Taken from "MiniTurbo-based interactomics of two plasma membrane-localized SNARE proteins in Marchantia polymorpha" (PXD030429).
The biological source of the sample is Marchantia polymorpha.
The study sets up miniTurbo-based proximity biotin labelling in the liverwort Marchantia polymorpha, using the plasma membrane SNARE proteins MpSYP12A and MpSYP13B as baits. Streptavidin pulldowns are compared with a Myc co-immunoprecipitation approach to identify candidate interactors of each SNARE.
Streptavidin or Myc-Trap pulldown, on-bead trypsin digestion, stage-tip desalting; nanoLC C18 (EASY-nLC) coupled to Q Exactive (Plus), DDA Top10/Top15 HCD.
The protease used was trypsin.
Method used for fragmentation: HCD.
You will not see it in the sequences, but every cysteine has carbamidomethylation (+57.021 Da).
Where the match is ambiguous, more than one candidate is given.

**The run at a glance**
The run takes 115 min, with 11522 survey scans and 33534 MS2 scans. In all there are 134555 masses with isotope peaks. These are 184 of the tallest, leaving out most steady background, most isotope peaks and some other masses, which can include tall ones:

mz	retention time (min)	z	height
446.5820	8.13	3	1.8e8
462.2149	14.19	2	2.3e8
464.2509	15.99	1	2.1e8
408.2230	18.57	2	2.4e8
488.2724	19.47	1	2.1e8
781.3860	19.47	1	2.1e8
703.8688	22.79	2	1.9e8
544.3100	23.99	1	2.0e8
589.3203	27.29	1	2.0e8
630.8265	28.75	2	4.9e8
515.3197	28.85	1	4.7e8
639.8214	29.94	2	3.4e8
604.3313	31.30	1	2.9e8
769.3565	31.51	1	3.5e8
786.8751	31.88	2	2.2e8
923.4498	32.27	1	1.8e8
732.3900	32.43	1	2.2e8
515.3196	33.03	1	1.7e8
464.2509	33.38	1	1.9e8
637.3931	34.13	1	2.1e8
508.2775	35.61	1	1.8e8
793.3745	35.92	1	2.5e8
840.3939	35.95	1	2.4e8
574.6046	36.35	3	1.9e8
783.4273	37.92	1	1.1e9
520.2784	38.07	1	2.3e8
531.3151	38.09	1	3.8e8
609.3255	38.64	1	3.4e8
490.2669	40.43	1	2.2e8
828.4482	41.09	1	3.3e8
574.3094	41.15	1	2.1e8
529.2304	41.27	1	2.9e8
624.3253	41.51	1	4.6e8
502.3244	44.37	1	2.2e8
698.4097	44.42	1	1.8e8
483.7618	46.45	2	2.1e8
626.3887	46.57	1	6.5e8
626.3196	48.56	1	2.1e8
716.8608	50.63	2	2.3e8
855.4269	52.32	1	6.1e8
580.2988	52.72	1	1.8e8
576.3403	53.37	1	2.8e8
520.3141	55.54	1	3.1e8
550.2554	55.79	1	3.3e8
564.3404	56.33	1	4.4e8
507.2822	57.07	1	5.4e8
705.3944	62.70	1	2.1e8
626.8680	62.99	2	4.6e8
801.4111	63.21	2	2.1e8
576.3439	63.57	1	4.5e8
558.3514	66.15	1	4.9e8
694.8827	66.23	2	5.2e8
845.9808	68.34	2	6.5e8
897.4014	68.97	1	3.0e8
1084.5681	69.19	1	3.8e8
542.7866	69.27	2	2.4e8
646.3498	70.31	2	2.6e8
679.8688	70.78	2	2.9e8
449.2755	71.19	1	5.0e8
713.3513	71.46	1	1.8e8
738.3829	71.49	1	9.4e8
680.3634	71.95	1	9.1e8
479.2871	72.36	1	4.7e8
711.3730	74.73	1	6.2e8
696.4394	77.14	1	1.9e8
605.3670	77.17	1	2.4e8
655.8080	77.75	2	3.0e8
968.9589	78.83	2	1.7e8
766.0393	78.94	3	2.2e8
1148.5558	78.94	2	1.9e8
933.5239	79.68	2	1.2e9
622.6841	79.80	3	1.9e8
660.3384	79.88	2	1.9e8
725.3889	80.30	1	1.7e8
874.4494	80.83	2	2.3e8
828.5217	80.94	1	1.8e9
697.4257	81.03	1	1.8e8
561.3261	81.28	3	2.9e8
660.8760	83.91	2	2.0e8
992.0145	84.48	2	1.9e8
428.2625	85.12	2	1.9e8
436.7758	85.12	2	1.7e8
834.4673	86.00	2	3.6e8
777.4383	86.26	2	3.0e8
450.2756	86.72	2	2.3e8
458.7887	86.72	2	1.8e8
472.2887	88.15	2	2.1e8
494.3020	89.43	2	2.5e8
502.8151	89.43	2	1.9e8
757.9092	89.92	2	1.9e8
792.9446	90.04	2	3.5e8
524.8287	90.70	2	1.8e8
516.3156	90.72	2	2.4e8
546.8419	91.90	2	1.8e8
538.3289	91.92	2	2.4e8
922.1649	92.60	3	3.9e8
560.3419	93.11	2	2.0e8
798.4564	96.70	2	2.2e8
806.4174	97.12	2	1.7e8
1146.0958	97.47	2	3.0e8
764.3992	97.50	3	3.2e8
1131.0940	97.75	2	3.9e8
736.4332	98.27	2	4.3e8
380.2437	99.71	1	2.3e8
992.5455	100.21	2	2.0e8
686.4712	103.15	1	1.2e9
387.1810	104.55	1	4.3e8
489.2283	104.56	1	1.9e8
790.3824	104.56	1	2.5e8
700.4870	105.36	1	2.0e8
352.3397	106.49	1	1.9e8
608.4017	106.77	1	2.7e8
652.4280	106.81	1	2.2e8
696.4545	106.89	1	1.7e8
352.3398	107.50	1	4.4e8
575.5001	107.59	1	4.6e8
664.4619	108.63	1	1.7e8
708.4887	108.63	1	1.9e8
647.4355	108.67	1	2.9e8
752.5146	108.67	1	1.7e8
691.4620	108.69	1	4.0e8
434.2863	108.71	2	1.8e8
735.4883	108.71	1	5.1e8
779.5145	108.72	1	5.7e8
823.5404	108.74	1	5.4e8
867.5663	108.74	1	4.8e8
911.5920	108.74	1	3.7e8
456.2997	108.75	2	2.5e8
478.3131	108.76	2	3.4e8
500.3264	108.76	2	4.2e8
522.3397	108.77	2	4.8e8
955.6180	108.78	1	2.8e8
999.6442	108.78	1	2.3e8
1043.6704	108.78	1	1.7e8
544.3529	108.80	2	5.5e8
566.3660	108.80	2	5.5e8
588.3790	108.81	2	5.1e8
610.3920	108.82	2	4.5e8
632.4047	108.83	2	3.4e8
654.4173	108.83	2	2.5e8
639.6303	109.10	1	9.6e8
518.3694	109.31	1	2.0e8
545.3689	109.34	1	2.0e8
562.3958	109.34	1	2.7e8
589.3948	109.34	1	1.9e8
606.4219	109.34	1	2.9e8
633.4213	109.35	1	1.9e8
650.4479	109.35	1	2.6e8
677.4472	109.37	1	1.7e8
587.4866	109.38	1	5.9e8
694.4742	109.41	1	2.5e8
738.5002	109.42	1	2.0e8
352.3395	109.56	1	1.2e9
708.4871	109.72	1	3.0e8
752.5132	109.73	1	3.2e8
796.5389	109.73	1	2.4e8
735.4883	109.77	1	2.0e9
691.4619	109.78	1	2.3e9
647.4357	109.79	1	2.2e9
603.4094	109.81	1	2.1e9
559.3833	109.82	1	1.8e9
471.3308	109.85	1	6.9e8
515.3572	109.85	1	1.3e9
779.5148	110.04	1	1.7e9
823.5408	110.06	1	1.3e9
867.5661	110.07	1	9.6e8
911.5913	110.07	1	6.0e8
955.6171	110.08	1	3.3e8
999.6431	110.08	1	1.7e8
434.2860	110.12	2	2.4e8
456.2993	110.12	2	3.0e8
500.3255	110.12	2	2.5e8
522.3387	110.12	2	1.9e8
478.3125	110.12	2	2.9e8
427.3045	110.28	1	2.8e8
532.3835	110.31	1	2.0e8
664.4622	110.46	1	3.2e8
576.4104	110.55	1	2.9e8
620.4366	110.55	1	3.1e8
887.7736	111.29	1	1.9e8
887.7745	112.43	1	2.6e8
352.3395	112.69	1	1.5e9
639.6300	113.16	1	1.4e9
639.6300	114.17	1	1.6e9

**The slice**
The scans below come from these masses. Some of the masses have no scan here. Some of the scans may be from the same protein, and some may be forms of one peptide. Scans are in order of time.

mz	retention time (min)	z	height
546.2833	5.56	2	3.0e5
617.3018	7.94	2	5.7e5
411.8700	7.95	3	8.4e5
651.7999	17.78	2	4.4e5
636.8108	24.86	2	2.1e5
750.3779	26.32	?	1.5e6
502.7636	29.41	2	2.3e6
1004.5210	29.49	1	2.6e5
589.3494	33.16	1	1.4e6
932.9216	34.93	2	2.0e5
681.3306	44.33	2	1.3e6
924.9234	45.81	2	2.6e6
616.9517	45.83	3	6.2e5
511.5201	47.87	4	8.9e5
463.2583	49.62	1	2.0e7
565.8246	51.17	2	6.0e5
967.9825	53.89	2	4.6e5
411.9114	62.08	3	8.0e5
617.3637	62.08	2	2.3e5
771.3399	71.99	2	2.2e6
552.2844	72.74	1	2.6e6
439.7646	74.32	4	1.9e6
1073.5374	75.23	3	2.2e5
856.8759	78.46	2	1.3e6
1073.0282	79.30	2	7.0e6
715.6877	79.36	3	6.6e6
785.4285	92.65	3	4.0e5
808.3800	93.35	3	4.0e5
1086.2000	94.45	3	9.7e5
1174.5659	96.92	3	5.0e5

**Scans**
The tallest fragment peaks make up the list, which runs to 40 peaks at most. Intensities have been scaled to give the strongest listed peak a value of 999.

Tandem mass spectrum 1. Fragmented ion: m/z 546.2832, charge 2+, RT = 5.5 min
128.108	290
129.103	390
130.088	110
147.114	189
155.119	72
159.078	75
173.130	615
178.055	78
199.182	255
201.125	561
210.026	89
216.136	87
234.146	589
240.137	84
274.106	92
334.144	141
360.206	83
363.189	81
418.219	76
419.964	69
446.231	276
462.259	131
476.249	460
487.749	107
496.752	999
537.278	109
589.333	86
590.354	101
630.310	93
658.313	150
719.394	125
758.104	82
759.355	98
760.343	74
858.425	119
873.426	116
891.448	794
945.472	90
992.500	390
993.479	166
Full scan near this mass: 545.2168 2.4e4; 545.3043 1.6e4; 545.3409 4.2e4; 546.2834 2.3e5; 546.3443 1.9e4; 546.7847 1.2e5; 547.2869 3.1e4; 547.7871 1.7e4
Top candidate: VTGDEKVESK
Chance of being right: 0.99
From: Uncharacterized protein (Mp_1g22270, A0AAF6AT26)
Peak annotations: y(9)++ at 496.752; y(8) at 891.448; a(2) at 173.130; y(2) at 234.146; b(2) at 201.125; y(1)-H2O at 129.103; y(9) at 992.500; y(8)++ at 446.231; y(1) at 147.114; y(4) at 462.259; y(6) at 719.394; b(8) at 858.425; y(1)-NH3 at 130.088; p-H2O++ at 537.278; y(9)-H2O++ at 487.749; y(5) at 590.354; b(6) at 630.310; internal TGD at 274.106; y(2)-H2O at 216.136; b(3)-H2O at 240.137; y(6)++ at 360.206; y(3) at 363.189; internal TG at 159.078

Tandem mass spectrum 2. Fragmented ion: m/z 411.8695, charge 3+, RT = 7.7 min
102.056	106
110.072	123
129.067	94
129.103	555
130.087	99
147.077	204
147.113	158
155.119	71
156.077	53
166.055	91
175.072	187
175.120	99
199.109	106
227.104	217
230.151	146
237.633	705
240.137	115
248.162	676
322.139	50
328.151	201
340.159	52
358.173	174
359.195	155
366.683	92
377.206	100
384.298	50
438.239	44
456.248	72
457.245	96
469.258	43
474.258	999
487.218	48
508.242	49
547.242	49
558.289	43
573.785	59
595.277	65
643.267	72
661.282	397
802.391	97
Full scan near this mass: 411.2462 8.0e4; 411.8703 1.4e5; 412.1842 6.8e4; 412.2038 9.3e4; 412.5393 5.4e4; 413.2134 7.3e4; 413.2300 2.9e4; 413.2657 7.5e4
Top candidate: SSEKDGGVPETK
Chance of being right: 0.99
From: Uncharacterized protein (Mp_1g22270, A0AAF6AT26)
Peak annotations: y(4) at 474.258; y(4)++ at 237.633; y(2) at 248.162; y(1)-H2O at 129.103; b(7) at 661.282; internal PE at 227.104; a(2) at 147.077; internal PET at 328.151; b(2) at 175.072; internal KDGG at 358.173; y(1) at 147.113; y(3)-H2O at 359.195; y(2)-H2O at 230.151; imm E at 102.056; internal PE-CO at 199.109; y(3) at 377.206; y(1)-NH3 at 130.087; y(8) at 802.391; y(4)-H2O at 456.248; b(7)-H2O at 643.267; y(11)++ at 573.785; b(7)-H2O++ at 322.139; b(5) at 547.242

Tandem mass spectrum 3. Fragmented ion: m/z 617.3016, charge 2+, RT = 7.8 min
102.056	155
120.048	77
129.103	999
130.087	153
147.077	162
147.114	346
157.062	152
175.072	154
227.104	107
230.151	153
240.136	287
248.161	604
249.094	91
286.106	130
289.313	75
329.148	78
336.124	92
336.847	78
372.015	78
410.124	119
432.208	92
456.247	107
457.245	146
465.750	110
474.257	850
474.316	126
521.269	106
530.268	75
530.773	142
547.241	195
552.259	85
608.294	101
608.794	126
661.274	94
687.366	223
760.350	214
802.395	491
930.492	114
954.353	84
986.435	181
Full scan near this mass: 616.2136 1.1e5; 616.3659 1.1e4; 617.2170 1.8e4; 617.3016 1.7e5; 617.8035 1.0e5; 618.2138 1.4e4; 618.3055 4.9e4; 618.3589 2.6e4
Same neutral mass as scan 2, in a different charge state and at about the same time. Recurring here: scan 2's b(2), b(5), b(7), y(1), y(2), y(4) and y(8).
Top candidate: SSEKDGGVPETK
Chance of being right: 0.99
From: Uncharacterized protein (Mp_1g22270, A0AAF6AT26)
Peak annotations: y(1)-H2O at 129.103; y(4) at 474.257; y(2) at 248.161; y(8) at 802.395; y(1) at 147.114; y(7) at 687.366; b(8) at 760.350; b(5) at 547.241; b(10) at 986.435; a(2) at 147.077; imm E at 102.056; b(2) at 175.072; y(1)-NH3 at 130.087; y(2)-H2O at 230.151; b(2)-H2O at 157.062; b(3)-H2O at 286.106; p-NH3++ at 608.794; y(9) at 930.492; y(9)++ at 465.750; y(4)-H2O at 456.247; internal PE at 227.104; y(10)-H2O++ at 521.269; p-H2O++ at 608.294; b(7) at 661.274; b(4) at 432.208; internal DGGV at 329.148; y(10)++ at 530.268

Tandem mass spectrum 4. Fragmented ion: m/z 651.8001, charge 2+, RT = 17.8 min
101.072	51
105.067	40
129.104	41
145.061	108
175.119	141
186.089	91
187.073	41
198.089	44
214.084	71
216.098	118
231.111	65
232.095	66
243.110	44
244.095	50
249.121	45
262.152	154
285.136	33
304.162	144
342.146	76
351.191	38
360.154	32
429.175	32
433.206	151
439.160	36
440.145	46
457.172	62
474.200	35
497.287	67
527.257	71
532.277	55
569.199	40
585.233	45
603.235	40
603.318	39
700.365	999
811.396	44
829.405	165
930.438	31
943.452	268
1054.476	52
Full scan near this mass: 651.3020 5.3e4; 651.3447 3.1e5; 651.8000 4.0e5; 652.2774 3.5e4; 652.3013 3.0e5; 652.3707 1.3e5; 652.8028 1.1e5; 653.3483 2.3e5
Top candidate: SGSQNEPAVEER
Chance of being right: 0.99
From: Uncharacterized protein (Mp_1g22270, A0AAF6AT26)
Peak annotations: y(6) at 700.365; y(8) at 943.452; y(7) at 829.405; y(3) at 433.206; y(2) at 304.162; y(1) at 175.119; internal SQ at 216.098; b(2) at 145.061; b(4)-H2O at 342.146; y(9)-H2O++ at 527.257; b(3)-H2O at 214.084; b(3) at 232.095; b(5)-NH3 at 457.172; y(4) at 532.277; y(9)-NH3 at 1054.476; imm Q at 101.072; internal NE at 244.095; b(6)-H2O at 585.233; internal QN at 243.110; y(7)-H2O at 811.396; internal SQ-H2O at 198.089; b(6) at 603.235; y(5) at 603.318; b(5) at 474.200; b(4) at 360.154

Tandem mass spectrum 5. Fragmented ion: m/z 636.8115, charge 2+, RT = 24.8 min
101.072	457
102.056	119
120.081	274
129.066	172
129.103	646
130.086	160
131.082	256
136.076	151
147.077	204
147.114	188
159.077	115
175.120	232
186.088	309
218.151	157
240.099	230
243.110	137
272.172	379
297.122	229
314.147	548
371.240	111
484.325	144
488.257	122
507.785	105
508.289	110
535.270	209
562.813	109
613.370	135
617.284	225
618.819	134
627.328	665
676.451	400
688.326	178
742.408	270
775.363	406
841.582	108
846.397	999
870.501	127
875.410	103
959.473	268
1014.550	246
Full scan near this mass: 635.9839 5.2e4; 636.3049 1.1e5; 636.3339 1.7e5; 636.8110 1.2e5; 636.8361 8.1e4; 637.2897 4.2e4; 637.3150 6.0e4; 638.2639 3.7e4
Top candidate: ANQIASAPRTED
Chance of being right: 0.99
From: Photosystem I iron-sulfur center (psaC, A0A2Z6DT94)
Peak annotations: y(8) at 846.397; b(3) at 314.147; imm Q at 101.072; y(7) at 775.363; b(2) at 186.088; y(9) at 959.473; b(3)-NH3 at 297.122; y(5) at 617.284; y(10)-H2O++ at 535.270; y(6) at 688.326; imm E at 102.056

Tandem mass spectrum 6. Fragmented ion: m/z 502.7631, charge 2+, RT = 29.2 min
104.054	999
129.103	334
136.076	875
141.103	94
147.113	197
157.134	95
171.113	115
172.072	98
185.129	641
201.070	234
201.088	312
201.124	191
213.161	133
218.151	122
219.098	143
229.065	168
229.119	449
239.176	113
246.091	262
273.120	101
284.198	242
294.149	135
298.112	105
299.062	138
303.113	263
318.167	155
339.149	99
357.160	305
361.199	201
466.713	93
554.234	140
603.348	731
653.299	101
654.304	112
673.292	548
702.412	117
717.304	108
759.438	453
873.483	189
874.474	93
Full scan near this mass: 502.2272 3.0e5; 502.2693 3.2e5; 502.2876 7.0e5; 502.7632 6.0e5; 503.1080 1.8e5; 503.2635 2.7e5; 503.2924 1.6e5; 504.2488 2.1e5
Top candidate: MNGVGSQLAK
Chance of being right: 0.99
From: Uncharacterized protein (Mp_1g22270, A0AAF6AT26)
Peak annotations: imm M at 104.054; y(6) at 603.348; y(8) at 759.438; y(1)-H2O at 129.103; b(3) at 303.113; b(2) at 246.091; y(1) at 147.113; y(2)-NH3 at 201.124; y(9) at 873.483; b(2)-NH3 at 229.065; y(2) at 218.151; y(7) at 702.412; internal GSQ at 273.120

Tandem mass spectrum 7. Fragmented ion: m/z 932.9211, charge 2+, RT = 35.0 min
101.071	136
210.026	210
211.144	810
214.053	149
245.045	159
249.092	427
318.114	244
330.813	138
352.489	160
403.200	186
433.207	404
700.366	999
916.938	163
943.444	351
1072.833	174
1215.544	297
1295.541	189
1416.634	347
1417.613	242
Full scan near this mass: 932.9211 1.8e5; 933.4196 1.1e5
Relative to scan 4, the neutral mass is about 562.24 Da heavier. The peaks in common include scan 4's y(3), y(6) and y(8).
Top candidate: TM[Oxidation]SLNSGSQNEPAVEER
Chance of being right: 0.90
From: Uncharacterized protein (Mp_1g22270, A0AAF6AT26)
Peak annotations: y(6) at 700.366; b(2) at 249.092; y(3) at 433.207; y(8) at 943.444; y(13) at 1416.634; y(11) at 1215.544; b(3)-H2O at 318.114; imm Q at 101.071

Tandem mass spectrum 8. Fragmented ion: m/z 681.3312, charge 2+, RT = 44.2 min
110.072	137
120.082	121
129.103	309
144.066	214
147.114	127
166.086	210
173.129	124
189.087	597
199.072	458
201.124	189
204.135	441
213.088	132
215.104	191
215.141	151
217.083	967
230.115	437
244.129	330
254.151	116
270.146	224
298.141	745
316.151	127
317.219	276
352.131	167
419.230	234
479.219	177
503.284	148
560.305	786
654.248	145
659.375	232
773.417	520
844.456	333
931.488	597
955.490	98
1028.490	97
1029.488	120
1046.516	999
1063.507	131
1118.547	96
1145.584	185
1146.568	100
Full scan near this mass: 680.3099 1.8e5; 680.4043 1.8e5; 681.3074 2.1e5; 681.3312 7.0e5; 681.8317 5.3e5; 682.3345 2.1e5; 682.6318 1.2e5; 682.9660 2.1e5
Top candidate: DTVDSANVGGELGK
Chance of being right: 0.99
From: Uncharacterized protein (Mp_1g22270, A0AAF6AT26)
Peak annotations: y(11) at 1046.516; b(2) at 217.083; y(6) at 560.305; b(3)-H2O at 298.141; y(10) at 931.488; a(2) at 189.087; y(8) at 773.417; b(2)-H2O at 199.072; y(2) at 204.135; y(9) at 844.456; y(1)-H2O at 129.103; y(3) at 317.219; y(7) at 659.375; internal VD at 215.104; internal TV at 201.124; y(12) at 1145.584; y(5) at 503.284; b(3) at 316.151; y(1) at 147.114; internal TV-CO at 173.129; y(11)-NH3 at 1029.488

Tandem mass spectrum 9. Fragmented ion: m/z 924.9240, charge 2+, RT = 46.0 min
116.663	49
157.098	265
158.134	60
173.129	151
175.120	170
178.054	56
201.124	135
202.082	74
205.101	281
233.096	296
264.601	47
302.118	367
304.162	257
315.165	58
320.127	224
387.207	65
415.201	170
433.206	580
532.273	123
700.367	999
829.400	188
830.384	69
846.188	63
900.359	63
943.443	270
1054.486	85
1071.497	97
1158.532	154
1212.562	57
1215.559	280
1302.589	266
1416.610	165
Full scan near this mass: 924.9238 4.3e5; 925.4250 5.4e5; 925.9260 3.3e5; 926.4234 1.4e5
Compared with scan 7, the neutral mass is about 15.99 Da lighter. Shared peaks include scan 7's y(6), y(8), y(11) and y(13). Moved by the same mass: scan 7's b(2) to 233.096.
Top candidate: TMSLNSGSQNEPAVEER
Chance of being right: 0.99
From: Uncharacterized protein (Mp_1g22270, A0AAF6AT26)
Peak annotations: y(6) at 700.367; b(4) at 433.206; b(3)-H2O at 302.118; b(2) at 233.096; a(2) at 205.101; y(11) at 1215.559; y(8) at 943.443; y(12) at 1302.589; y(2) at 304.162; b(3) at 320.127; y(7) at 829.400; y(1) at 175.120; b(4)-H2O at 415.201; y(13) at 1416.610; y(10) at 1158.532; internal SL-CO at 173.129; internal SL at 201.124; y(4) at 532.273; y(9) at 1071.497; y(9)-NH3 at 1054.486; internal NS at 202.082; internal SLN at 315.165

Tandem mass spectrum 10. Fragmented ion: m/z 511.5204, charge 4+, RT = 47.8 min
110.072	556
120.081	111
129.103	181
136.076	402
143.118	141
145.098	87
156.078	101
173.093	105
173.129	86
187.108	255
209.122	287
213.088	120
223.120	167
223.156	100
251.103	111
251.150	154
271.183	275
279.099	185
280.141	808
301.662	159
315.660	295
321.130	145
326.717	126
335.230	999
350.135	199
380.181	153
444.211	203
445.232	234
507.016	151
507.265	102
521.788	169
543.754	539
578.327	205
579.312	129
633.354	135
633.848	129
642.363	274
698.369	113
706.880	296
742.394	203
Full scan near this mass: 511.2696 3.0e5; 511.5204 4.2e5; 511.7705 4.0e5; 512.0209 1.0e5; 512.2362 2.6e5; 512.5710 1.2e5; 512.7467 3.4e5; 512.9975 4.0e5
Top candidate: HLGHNAEQIEEDIRRPK via the M+1 peak
Chance of being right: 0.99
From: ATP-dependent Clp protease proteolytic subunit (AXG93_3016s1370, A0A176WDB7)
Peak annotations: y(5)++ at 335.230; b(5)++ at 280.141; imm H at 110.072; y(11)++ at 706.880; b(6)++ at 315.660; y(10)++ at 642.363; b(4) at 445.232; y(9)++ at 578.327; y(12)++ at 742.394; b(8)++ at 444.211; y(1)-H2O at 129.103; y(8)++ at 521.788; b(4)++ at 223.120; b(2) at 251.150; b(7)++ at 380.181; p-NH3++++ at 507.016; y(10)-H2O++ at 633.354; y(10)-NH3++ at 633.848; y(5)-NH3++ at 326.717; y(11)-NH3++ at 698.369; p-NH3++++ M+1 at 507.265; a(2) at 223.156

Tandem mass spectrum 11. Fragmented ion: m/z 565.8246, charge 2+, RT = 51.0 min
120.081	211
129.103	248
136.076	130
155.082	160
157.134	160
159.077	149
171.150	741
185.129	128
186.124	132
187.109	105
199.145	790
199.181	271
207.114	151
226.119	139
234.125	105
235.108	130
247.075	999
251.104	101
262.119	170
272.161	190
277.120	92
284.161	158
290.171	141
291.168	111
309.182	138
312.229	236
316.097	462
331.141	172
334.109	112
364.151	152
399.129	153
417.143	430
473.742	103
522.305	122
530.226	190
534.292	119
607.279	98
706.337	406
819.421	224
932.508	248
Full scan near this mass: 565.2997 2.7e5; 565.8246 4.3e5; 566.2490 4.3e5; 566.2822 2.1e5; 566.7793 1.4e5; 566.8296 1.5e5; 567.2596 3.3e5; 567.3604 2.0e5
Top candidate: VVLIGDSGVGKS
Chance of being right: 0.90
From: Uncharacterized protein (AXG93_3084s1050, A0A176VMB7)
Peak annotations: b(2) at 199.145; a(2) at 171.150; y(8) at 706.337; y(10) at 932.508; b(3) at 312.229; y(9) at 819.421; y(6) at 534.292; y(3) at 291.168

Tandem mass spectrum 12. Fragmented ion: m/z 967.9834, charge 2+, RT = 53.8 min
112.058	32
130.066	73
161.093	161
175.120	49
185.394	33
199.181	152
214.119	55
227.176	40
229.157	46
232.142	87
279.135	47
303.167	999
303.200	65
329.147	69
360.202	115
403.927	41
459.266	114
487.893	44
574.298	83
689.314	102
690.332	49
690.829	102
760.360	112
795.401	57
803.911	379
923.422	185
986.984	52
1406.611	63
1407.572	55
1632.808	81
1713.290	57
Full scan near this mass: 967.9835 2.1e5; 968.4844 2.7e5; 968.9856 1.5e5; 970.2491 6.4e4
Top candidate: unassigned

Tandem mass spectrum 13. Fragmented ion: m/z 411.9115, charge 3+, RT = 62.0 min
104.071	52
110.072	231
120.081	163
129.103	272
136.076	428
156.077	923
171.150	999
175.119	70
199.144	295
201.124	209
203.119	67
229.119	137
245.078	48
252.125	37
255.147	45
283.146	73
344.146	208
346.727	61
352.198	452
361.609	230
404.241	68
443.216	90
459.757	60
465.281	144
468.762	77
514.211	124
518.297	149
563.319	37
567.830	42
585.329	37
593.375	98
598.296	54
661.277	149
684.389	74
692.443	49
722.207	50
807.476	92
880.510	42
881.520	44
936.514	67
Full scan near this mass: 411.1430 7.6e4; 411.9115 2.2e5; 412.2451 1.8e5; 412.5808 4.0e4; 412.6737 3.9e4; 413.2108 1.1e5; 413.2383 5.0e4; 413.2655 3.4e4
Top candidate: VVVEDVKIPVH
Chance of being right: 0.99
From: Uncharacterized protein (Mp_1g22270, A0AAF6AT26)
Peak annotations: a(2) at 171.150; y(1) at 156.077; y(3) at 352.198; b(2) at 199.144; imm H at 110.072; internal VE-CO at 201.124; internal VED at 344.146; y(9)++ at 518.297; y(4) at 465.281; internal VE at 229.119; y(5) at 593.375; y(7) at 807.476; internal VVED at 443.216; y(8)++ at 468.762; y(7)++ at 404.241; y(8) at 936.514; y(6)++ at 346.727; y(8)-H2O++ at 459.757; y(6) at 692.443; internal ED at 245.078; y(2) at 255.147; y(10)++ at 567.830

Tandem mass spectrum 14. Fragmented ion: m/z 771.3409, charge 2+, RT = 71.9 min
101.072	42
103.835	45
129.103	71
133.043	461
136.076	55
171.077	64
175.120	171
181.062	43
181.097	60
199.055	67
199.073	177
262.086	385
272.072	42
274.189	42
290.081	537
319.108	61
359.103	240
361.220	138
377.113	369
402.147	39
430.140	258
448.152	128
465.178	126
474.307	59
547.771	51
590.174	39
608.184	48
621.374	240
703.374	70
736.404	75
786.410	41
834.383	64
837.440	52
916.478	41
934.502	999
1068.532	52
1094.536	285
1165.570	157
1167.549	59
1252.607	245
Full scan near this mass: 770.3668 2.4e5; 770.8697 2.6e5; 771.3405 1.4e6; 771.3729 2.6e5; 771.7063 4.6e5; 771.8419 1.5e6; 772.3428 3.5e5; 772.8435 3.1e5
Top candidate: CESACPTDFLSVR
Chance of being right: 0.99
From: Photosystem I iron-sulfur center (psaC, A0A2Z6DT94)
Peak annotations: y(8) at 934.502; b(2) at 290.081; a(1) at 133.043; a(2) at 262.086; b(3) at 377.113; y(9) at 1094.536; b(4)-H2O at 430.140; y(11) at 1252.607; y(5) at 621.374; b(3)-H2O at 359.103; y(1) at 175.120; y(10) at 1165.570; y(3) at 361.220; b(4) at 448.152; y(6) at 736.404; internal SAC at 319.108; y(4) at 474.307; y(7) at 837.440; y(9)++ at 547.771; b(5) at 608.184; b(2)-H2O at 272.072; y(2) at 274.189; b(5)-H2O at 590.174

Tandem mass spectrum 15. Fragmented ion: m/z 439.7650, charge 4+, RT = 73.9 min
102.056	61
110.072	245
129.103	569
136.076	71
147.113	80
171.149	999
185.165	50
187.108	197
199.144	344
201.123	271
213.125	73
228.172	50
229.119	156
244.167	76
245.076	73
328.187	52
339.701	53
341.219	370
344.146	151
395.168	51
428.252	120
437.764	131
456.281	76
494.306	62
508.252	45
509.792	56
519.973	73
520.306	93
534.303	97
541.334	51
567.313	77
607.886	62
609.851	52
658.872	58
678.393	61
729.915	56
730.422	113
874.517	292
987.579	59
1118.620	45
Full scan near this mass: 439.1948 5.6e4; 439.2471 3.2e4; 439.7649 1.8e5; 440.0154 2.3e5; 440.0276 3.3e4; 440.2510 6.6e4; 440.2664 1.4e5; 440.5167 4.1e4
Against scan 13, the neutral mass is about 522.32 Da heavier. Recurring here: scan 13's b(2). Moved by the same mass, divided by the ion's charge: that scan's y(1) to 678.393 (y(6) here), y(3) to 874.517 (y(8) here), y(6)++ to 607.886 (y(11)++ here), y(8)++ to 729.915 (y(13)++ here).
Top candidate: VVVEDVKIPVHLSPPK
Chance of being right: 0.99
From: Uncharacterized protein (Mp_1g22270, A0AAF6AT26)
Peak annotations: a(2) at 171.149; y(1)-H2O at 129.103; y(3) at 341.219; b(2) at 199.144; y(8) at 874.517; internal LS at 201.123; imm H at 110.072; internal VE at 229.119; internal VED at 344.146; y(8)++ at 437.764; y(4) at 428.252; internal PVHLS at 534.303; y(14)+++ M+1 at 520.306; y(1) at 147.113; internal DVKI at 456.281; y(2) at 244.167; internal ED at 245.076; y(14)+++ at 519.973; y(11)++ at 607.886; y(9)++ at 494.306; y(6) at 678.393; imm E at 102.056; y(13)++ at 729.915; y(6)++ at 339.701; internal VVE at 328.187; y(5) at 541.334; internal VK at 228.172

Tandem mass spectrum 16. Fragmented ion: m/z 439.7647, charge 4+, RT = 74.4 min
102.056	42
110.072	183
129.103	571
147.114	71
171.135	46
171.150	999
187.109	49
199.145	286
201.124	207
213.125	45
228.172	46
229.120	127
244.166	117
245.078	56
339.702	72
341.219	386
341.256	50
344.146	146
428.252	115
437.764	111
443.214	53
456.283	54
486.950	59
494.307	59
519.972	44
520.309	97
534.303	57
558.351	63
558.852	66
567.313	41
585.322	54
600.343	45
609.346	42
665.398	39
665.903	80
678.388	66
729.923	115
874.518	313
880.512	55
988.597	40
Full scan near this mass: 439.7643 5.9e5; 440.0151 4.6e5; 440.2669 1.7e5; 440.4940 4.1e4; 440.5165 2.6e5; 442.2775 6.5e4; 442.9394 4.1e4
The same precursor as scan 15. Recurring here: scan 15's y(4), y(6), y(6)++, y(8), y(8)++, y(9)++, y(13)++ and y(14)+++.
Top candidate: VVVEDVKIPVHLSPPK
Chance of being right: 0.99
From: Uncharacterized protein (Mp_1g22270, A0AAF6AT26)
Peak annotations: a(2) at 171.150; y(1)-H2O at 129.103; y(3) at 341.219; y(8) at 874.518; b(2) at 199.145; internal LS at 201.124; imm H at 110.072; internal VED at 344.146; internal VE at 229.120; y(2) at 244.166; y(4) at 428.252; y(13)++ at 729.923; y(8)++ at 437.764; y(6)++ at 339.702; y(1) at 147.114; y(10)++ M+1 at 558.852; y(6) at 678.388; y(10)++ at 558.351; y(13)+++ at 486.950; y(9)++ at 494.307; internal PVHLS at 534.303; internal ED at 245.078; internal DVKI at 456.283; internal VVED at 443.214; internal VKI at 341.256; internal VK at 228.172; y(14)+++ at 519.972; imm E at 102.056; y(12)++ at 665.398

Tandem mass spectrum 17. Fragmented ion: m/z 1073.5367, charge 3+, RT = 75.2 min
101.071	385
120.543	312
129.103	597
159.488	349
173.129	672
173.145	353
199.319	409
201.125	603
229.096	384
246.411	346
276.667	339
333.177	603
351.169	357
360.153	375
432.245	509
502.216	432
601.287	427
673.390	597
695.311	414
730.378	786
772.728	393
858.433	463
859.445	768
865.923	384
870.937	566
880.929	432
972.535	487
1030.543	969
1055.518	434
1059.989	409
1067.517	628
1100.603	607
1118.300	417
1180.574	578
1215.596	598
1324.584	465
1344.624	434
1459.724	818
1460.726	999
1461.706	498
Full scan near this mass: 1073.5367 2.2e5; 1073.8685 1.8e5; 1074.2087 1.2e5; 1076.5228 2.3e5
Top candidate: VTGDEKVESKLNNEGGTPFDAGLADAAVVGEK via the M+1 peak
Chance of being right: 0.80
Other contenders: other [0.20]
From: Uncharacterized protein (Mp_1g22270, A0AAF6AT26), if the peptide is right
Peak annotations: y(15) M+1 at 1460.726; y(15) at 1459.724; y(15)++ at 730.378; y(9) at 859.445; a(2) at 173.129; p-NH3+++ at 1067.517; y(12) at 1100.603; b(2) at 201.125; y(3) at 333.177; b(24)++ at 1215.596; y(1)-H2O at 129.103; y(7) at 673.390; y(24)++ at 1180.574; b(17)-H2O++ at 870.937; y(4) at 432.245; y(10) at 972.535; b(8) at 858.433; b(5) at 502.216; internal PFD at 360.153

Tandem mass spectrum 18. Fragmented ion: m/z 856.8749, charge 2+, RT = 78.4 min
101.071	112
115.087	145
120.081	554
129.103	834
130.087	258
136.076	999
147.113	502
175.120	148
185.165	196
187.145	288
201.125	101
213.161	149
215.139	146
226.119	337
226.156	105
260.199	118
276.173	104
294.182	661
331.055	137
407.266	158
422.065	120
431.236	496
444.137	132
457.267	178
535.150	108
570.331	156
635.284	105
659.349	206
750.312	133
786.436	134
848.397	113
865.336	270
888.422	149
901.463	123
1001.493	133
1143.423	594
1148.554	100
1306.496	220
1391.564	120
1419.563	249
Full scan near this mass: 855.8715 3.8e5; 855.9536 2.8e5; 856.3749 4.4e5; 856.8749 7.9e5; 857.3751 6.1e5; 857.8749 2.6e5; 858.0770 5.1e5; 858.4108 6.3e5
Top candidate: [Acetyl]-AYRSDDDYDYLFK
Chance of being right: 0.99
From: Uncharacterized protein (AXG93_3084s1050, A0A176VMB7)
Peak annotations: imm Y at 136.076; y(1)-H2O at 129.103; y(2) at 294.182; b(9) at 1143.423; imm F at 120.081; y(1) at 147.113; b(7) at 865.336; y(1)-NH3 at 130.087; b(11) at 1419.563; b(10) at 1306.496; y(3) at 407.266; y(4) at 570.331; b(6) at 750.312; b(5) at 635.284; y(2)-H2O at 276.173

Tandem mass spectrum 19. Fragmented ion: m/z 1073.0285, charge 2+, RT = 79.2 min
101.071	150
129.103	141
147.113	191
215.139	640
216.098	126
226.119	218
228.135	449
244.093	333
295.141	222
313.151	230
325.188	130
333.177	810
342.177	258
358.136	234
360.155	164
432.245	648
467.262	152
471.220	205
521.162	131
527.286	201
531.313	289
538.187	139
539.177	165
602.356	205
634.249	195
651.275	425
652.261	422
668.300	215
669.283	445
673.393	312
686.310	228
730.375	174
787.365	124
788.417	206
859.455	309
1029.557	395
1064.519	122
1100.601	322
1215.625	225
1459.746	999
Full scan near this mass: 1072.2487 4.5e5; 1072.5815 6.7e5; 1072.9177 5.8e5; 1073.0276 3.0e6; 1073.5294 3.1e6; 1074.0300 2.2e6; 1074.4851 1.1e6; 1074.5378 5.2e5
Top candidate: LNNEGGTPFDAGLADAAVVGEK
Chance of being right: 0.99
From: Uncharacterized protein (Mp_1g22270, A0AAF6AT26)
Peak annotations: y(15) at 1459.746; y(3) at 333.177; y(4) at 432.245; b(2) at 228.135; b(7)-NH3 at 669.283; y(11) at 1029.557; internal NE at 244.093; y(12) at 1100.601; y(7) at 673.393; y(9) at 859.455; y(5) at 531.313; b(3) at 342.177; internal NNE at 358.136; internal GGTP at 313.151; b(7) at 686.310; y(13) at 1215.625; b(7)-H2O at 668.300; y(8) at 788.417; y(6) at 602.356; b(4) at 471.220; y(1) at 147.113; y(15)++ at 730.375; internal PFD at 360.155; y(1)-H2O at 129.103; internal GGT at 216.098; p-NH3++ at 1064.519

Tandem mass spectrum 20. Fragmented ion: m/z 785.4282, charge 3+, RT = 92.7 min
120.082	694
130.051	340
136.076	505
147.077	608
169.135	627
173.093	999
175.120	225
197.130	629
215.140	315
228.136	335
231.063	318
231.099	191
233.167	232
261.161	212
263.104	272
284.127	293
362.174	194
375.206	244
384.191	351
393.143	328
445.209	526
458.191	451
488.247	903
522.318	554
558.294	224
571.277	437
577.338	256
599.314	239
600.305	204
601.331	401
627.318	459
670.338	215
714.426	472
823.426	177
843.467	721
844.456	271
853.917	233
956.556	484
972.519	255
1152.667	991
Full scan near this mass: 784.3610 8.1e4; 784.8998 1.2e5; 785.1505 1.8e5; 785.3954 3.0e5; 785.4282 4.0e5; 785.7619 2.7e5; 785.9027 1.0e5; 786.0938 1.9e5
Top candidate: FDVTIPSAQSGVPVIEIIPSER
Chance of being right: 0.90
From: Uncharacterized protein (Mp_1g22270, A0AAF6AT26)
Peak annotations: y(10) at 1152.667; y(4) at 488.247; y(7) at 843.467; imm F at 120.082; b(4)-H2O at 445.209; y(8) at 956.556; y(6) at 714.426; y(5) at 601.331; internal PSAQ at 384.191; b(2) at 263.104; y(1) at 175.120; b(5)-H2O at 558.294; b(3) at 362.174

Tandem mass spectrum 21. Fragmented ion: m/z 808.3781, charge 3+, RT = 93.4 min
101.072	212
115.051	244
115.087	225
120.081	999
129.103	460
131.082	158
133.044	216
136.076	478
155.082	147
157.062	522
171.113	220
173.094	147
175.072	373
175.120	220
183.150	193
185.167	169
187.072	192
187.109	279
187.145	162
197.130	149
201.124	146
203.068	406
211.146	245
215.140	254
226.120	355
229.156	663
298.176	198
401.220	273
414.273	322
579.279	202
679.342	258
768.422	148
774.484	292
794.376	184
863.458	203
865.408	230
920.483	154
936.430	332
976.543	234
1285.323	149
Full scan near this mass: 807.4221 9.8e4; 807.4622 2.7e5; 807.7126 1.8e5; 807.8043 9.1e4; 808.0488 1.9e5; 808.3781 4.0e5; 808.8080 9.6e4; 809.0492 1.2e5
Top candidate: unknown

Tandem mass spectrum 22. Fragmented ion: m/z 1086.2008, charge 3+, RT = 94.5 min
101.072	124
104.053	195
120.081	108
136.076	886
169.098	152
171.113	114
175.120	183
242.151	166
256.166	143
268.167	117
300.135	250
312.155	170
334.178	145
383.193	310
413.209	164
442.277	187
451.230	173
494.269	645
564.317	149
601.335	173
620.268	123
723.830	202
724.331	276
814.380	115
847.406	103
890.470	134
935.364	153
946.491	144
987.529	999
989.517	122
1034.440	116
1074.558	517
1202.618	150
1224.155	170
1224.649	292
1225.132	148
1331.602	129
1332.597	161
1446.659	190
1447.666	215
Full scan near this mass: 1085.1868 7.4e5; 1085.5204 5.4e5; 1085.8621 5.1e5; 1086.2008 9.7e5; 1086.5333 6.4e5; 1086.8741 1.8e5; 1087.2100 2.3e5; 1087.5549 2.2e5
Top candidate: ALAFMGQQVSSFTPVDTCLQSPPTQLFER via the M+1 peak
Chance of being right: 0.90
From: Uncharacterized protein (Mp_1g22270, A0AAF6AT26)
Peak annotations: y(8) at 987.529; y(8)++ at 494.269; y(9) at 1074.558; internal SPPT at 383.193; imm M at 104.053; y(1) at 175.120; y(3) at 451.230; internal PVD at 312.155; internal LQ at 242.151; y(10) at 1202.618; y(4) at 564.317; b(9) at 946.491; b(3) at 256.166; y(7) at 890.470; imm Q at 101.072; imm F at 120.081; b(8) at 847.406

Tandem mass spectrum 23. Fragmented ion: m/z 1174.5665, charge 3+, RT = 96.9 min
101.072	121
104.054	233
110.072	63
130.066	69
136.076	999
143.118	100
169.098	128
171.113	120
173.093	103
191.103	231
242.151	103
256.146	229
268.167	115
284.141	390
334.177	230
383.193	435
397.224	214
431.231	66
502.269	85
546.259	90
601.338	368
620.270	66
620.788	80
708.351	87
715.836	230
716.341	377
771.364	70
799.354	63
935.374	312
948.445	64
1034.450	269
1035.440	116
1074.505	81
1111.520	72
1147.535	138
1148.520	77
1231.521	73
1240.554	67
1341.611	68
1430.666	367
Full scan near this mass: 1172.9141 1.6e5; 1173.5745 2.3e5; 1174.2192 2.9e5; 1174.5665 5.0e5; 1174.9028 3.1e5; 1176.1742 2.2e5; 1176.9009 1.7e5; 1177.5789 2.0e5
Top candidate: no confident match

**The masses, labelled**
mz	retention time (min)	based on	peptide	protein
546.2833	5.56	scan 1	VTGDEKVESK	Uncharacterized protein (A0AAF6AT26)
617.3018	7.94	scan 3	SSEKDGGVPETK	Uncharacterized protein (A0AAF6AT26)
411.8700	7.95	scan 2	SSEKDGGVPETK	Uncharacterized protein (A0AAF6AT26)
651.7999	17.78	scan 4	SGSQNEPAVEER	Uncharacterized protein (A0AAF6AT26)
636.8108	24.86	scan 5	ANQIASAPRTED	psaC
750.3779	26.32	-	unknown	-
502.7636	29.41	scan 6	MNGVGSQLAK	Uncharacterized protein (A0AAF6AT26)
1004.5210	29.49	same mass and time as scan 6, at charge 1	MNGVGSQLAK	Uncharacterized protein (A0AAF6AT26)
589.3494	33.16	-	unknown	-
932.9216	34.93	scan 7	TM[Oxidation]SLNSGSQNEPAVEER	Uncharacterized protein (A0AAF6AT26)
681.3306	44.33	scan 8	DTVDSANVGGELGK	Uncharacterized protein (A0AAF6AT26)
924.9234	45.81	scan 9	TMSLNSGSQNEPAVEER	Uncharacterized protein (A0AAF6AT26)
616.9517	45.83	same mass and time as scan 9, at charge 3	TMSLNSGSQNEPAVEER	Uncharacterized protein (A0AAF6AT26)
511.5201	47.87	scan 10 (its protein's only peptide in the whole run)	HLGHNAEQIEEDIRRPK via the M+1 peak	ATP-dependent Clp protease proteolytic subunit (A0A176WDB7) (rests on one peptide)
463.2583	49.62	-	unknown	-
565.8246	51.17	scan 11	VVLIGDSGVGKS	Uncharacterized protein (A0A176VMB7)
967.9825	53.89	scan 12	unknown	-
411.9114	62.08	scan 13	VVVEDVKIPVH	Uncharacterized protein (A0AAF6AT26)
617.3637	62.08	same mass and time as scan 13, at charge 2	VVVEDVKIPVH	Uncharacterized protein (A0AAF6AT26)
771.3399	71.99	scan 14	CESACPTDFLSVR	psaC
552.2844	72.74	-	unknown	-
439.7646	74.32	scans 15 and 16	VVVEDVKIPVHLSPPK	Uncharacterized protein (A0AAF6AT26)
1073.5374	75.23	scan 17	VTGDEKVESKLNNEGGTPFDAGLADAAVVGEK via the M+1 peak (uncertain)	Uncharacterized protein (A0AAF6AT26), if the peptide is right
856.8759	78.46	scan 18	[Acetyl]-AYRSDDDYDYLFK	Uncharacterized protein (A0A176VMB7)
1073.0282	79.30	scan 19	LNNEGGTPFDAGLADAAVVGEK	Uncharacterized protein (A0AAF6AT26)
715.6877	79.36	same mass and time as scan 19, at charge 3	LNNEGGTPFDAGLADAAVVGEK	Uncharacterized protein (A0AAF6AT26)
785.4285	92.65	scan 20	FDVTIPSAQSGVPVIEIIPSER	Uncharacterized protein (A0AAF6AT26)
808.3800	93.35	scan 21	unknown	-
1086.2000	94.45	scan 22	ALAFMGQQVSSFTPVDTCLQSPPTQLFER via the M+1 peak	Uncharacterized protein (A0AAF6AT26)
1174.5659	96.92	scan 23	unknown	-

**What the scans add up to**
- Scans 1, 2, 3, 4, 6, 7, 8, 9, 13, 15, 16, 19, 20 and 22: 11 peptides of Uncharacterized protein (Mp_1g22270, A0AAF6AT26). These scans cover residues 2897-2960, 2972-2988, 3030-3043, 3059-3087 and 3091-3118 of its 3161 residues. Scan 17 may belong here too.
- Scans 5 and 14: 2 peptides of Photosystem I iron-sulfur center (psaC, A0A2Z6DT94). These scans cover residues 36-47 and 54-66 of its 81 residues.
- Scans 11 and 18: 2 peptides of Uncharacterized protein (AXG93_3084s1050, A0A176VMB7). These scans cover residues 2-26 of its 245 residues.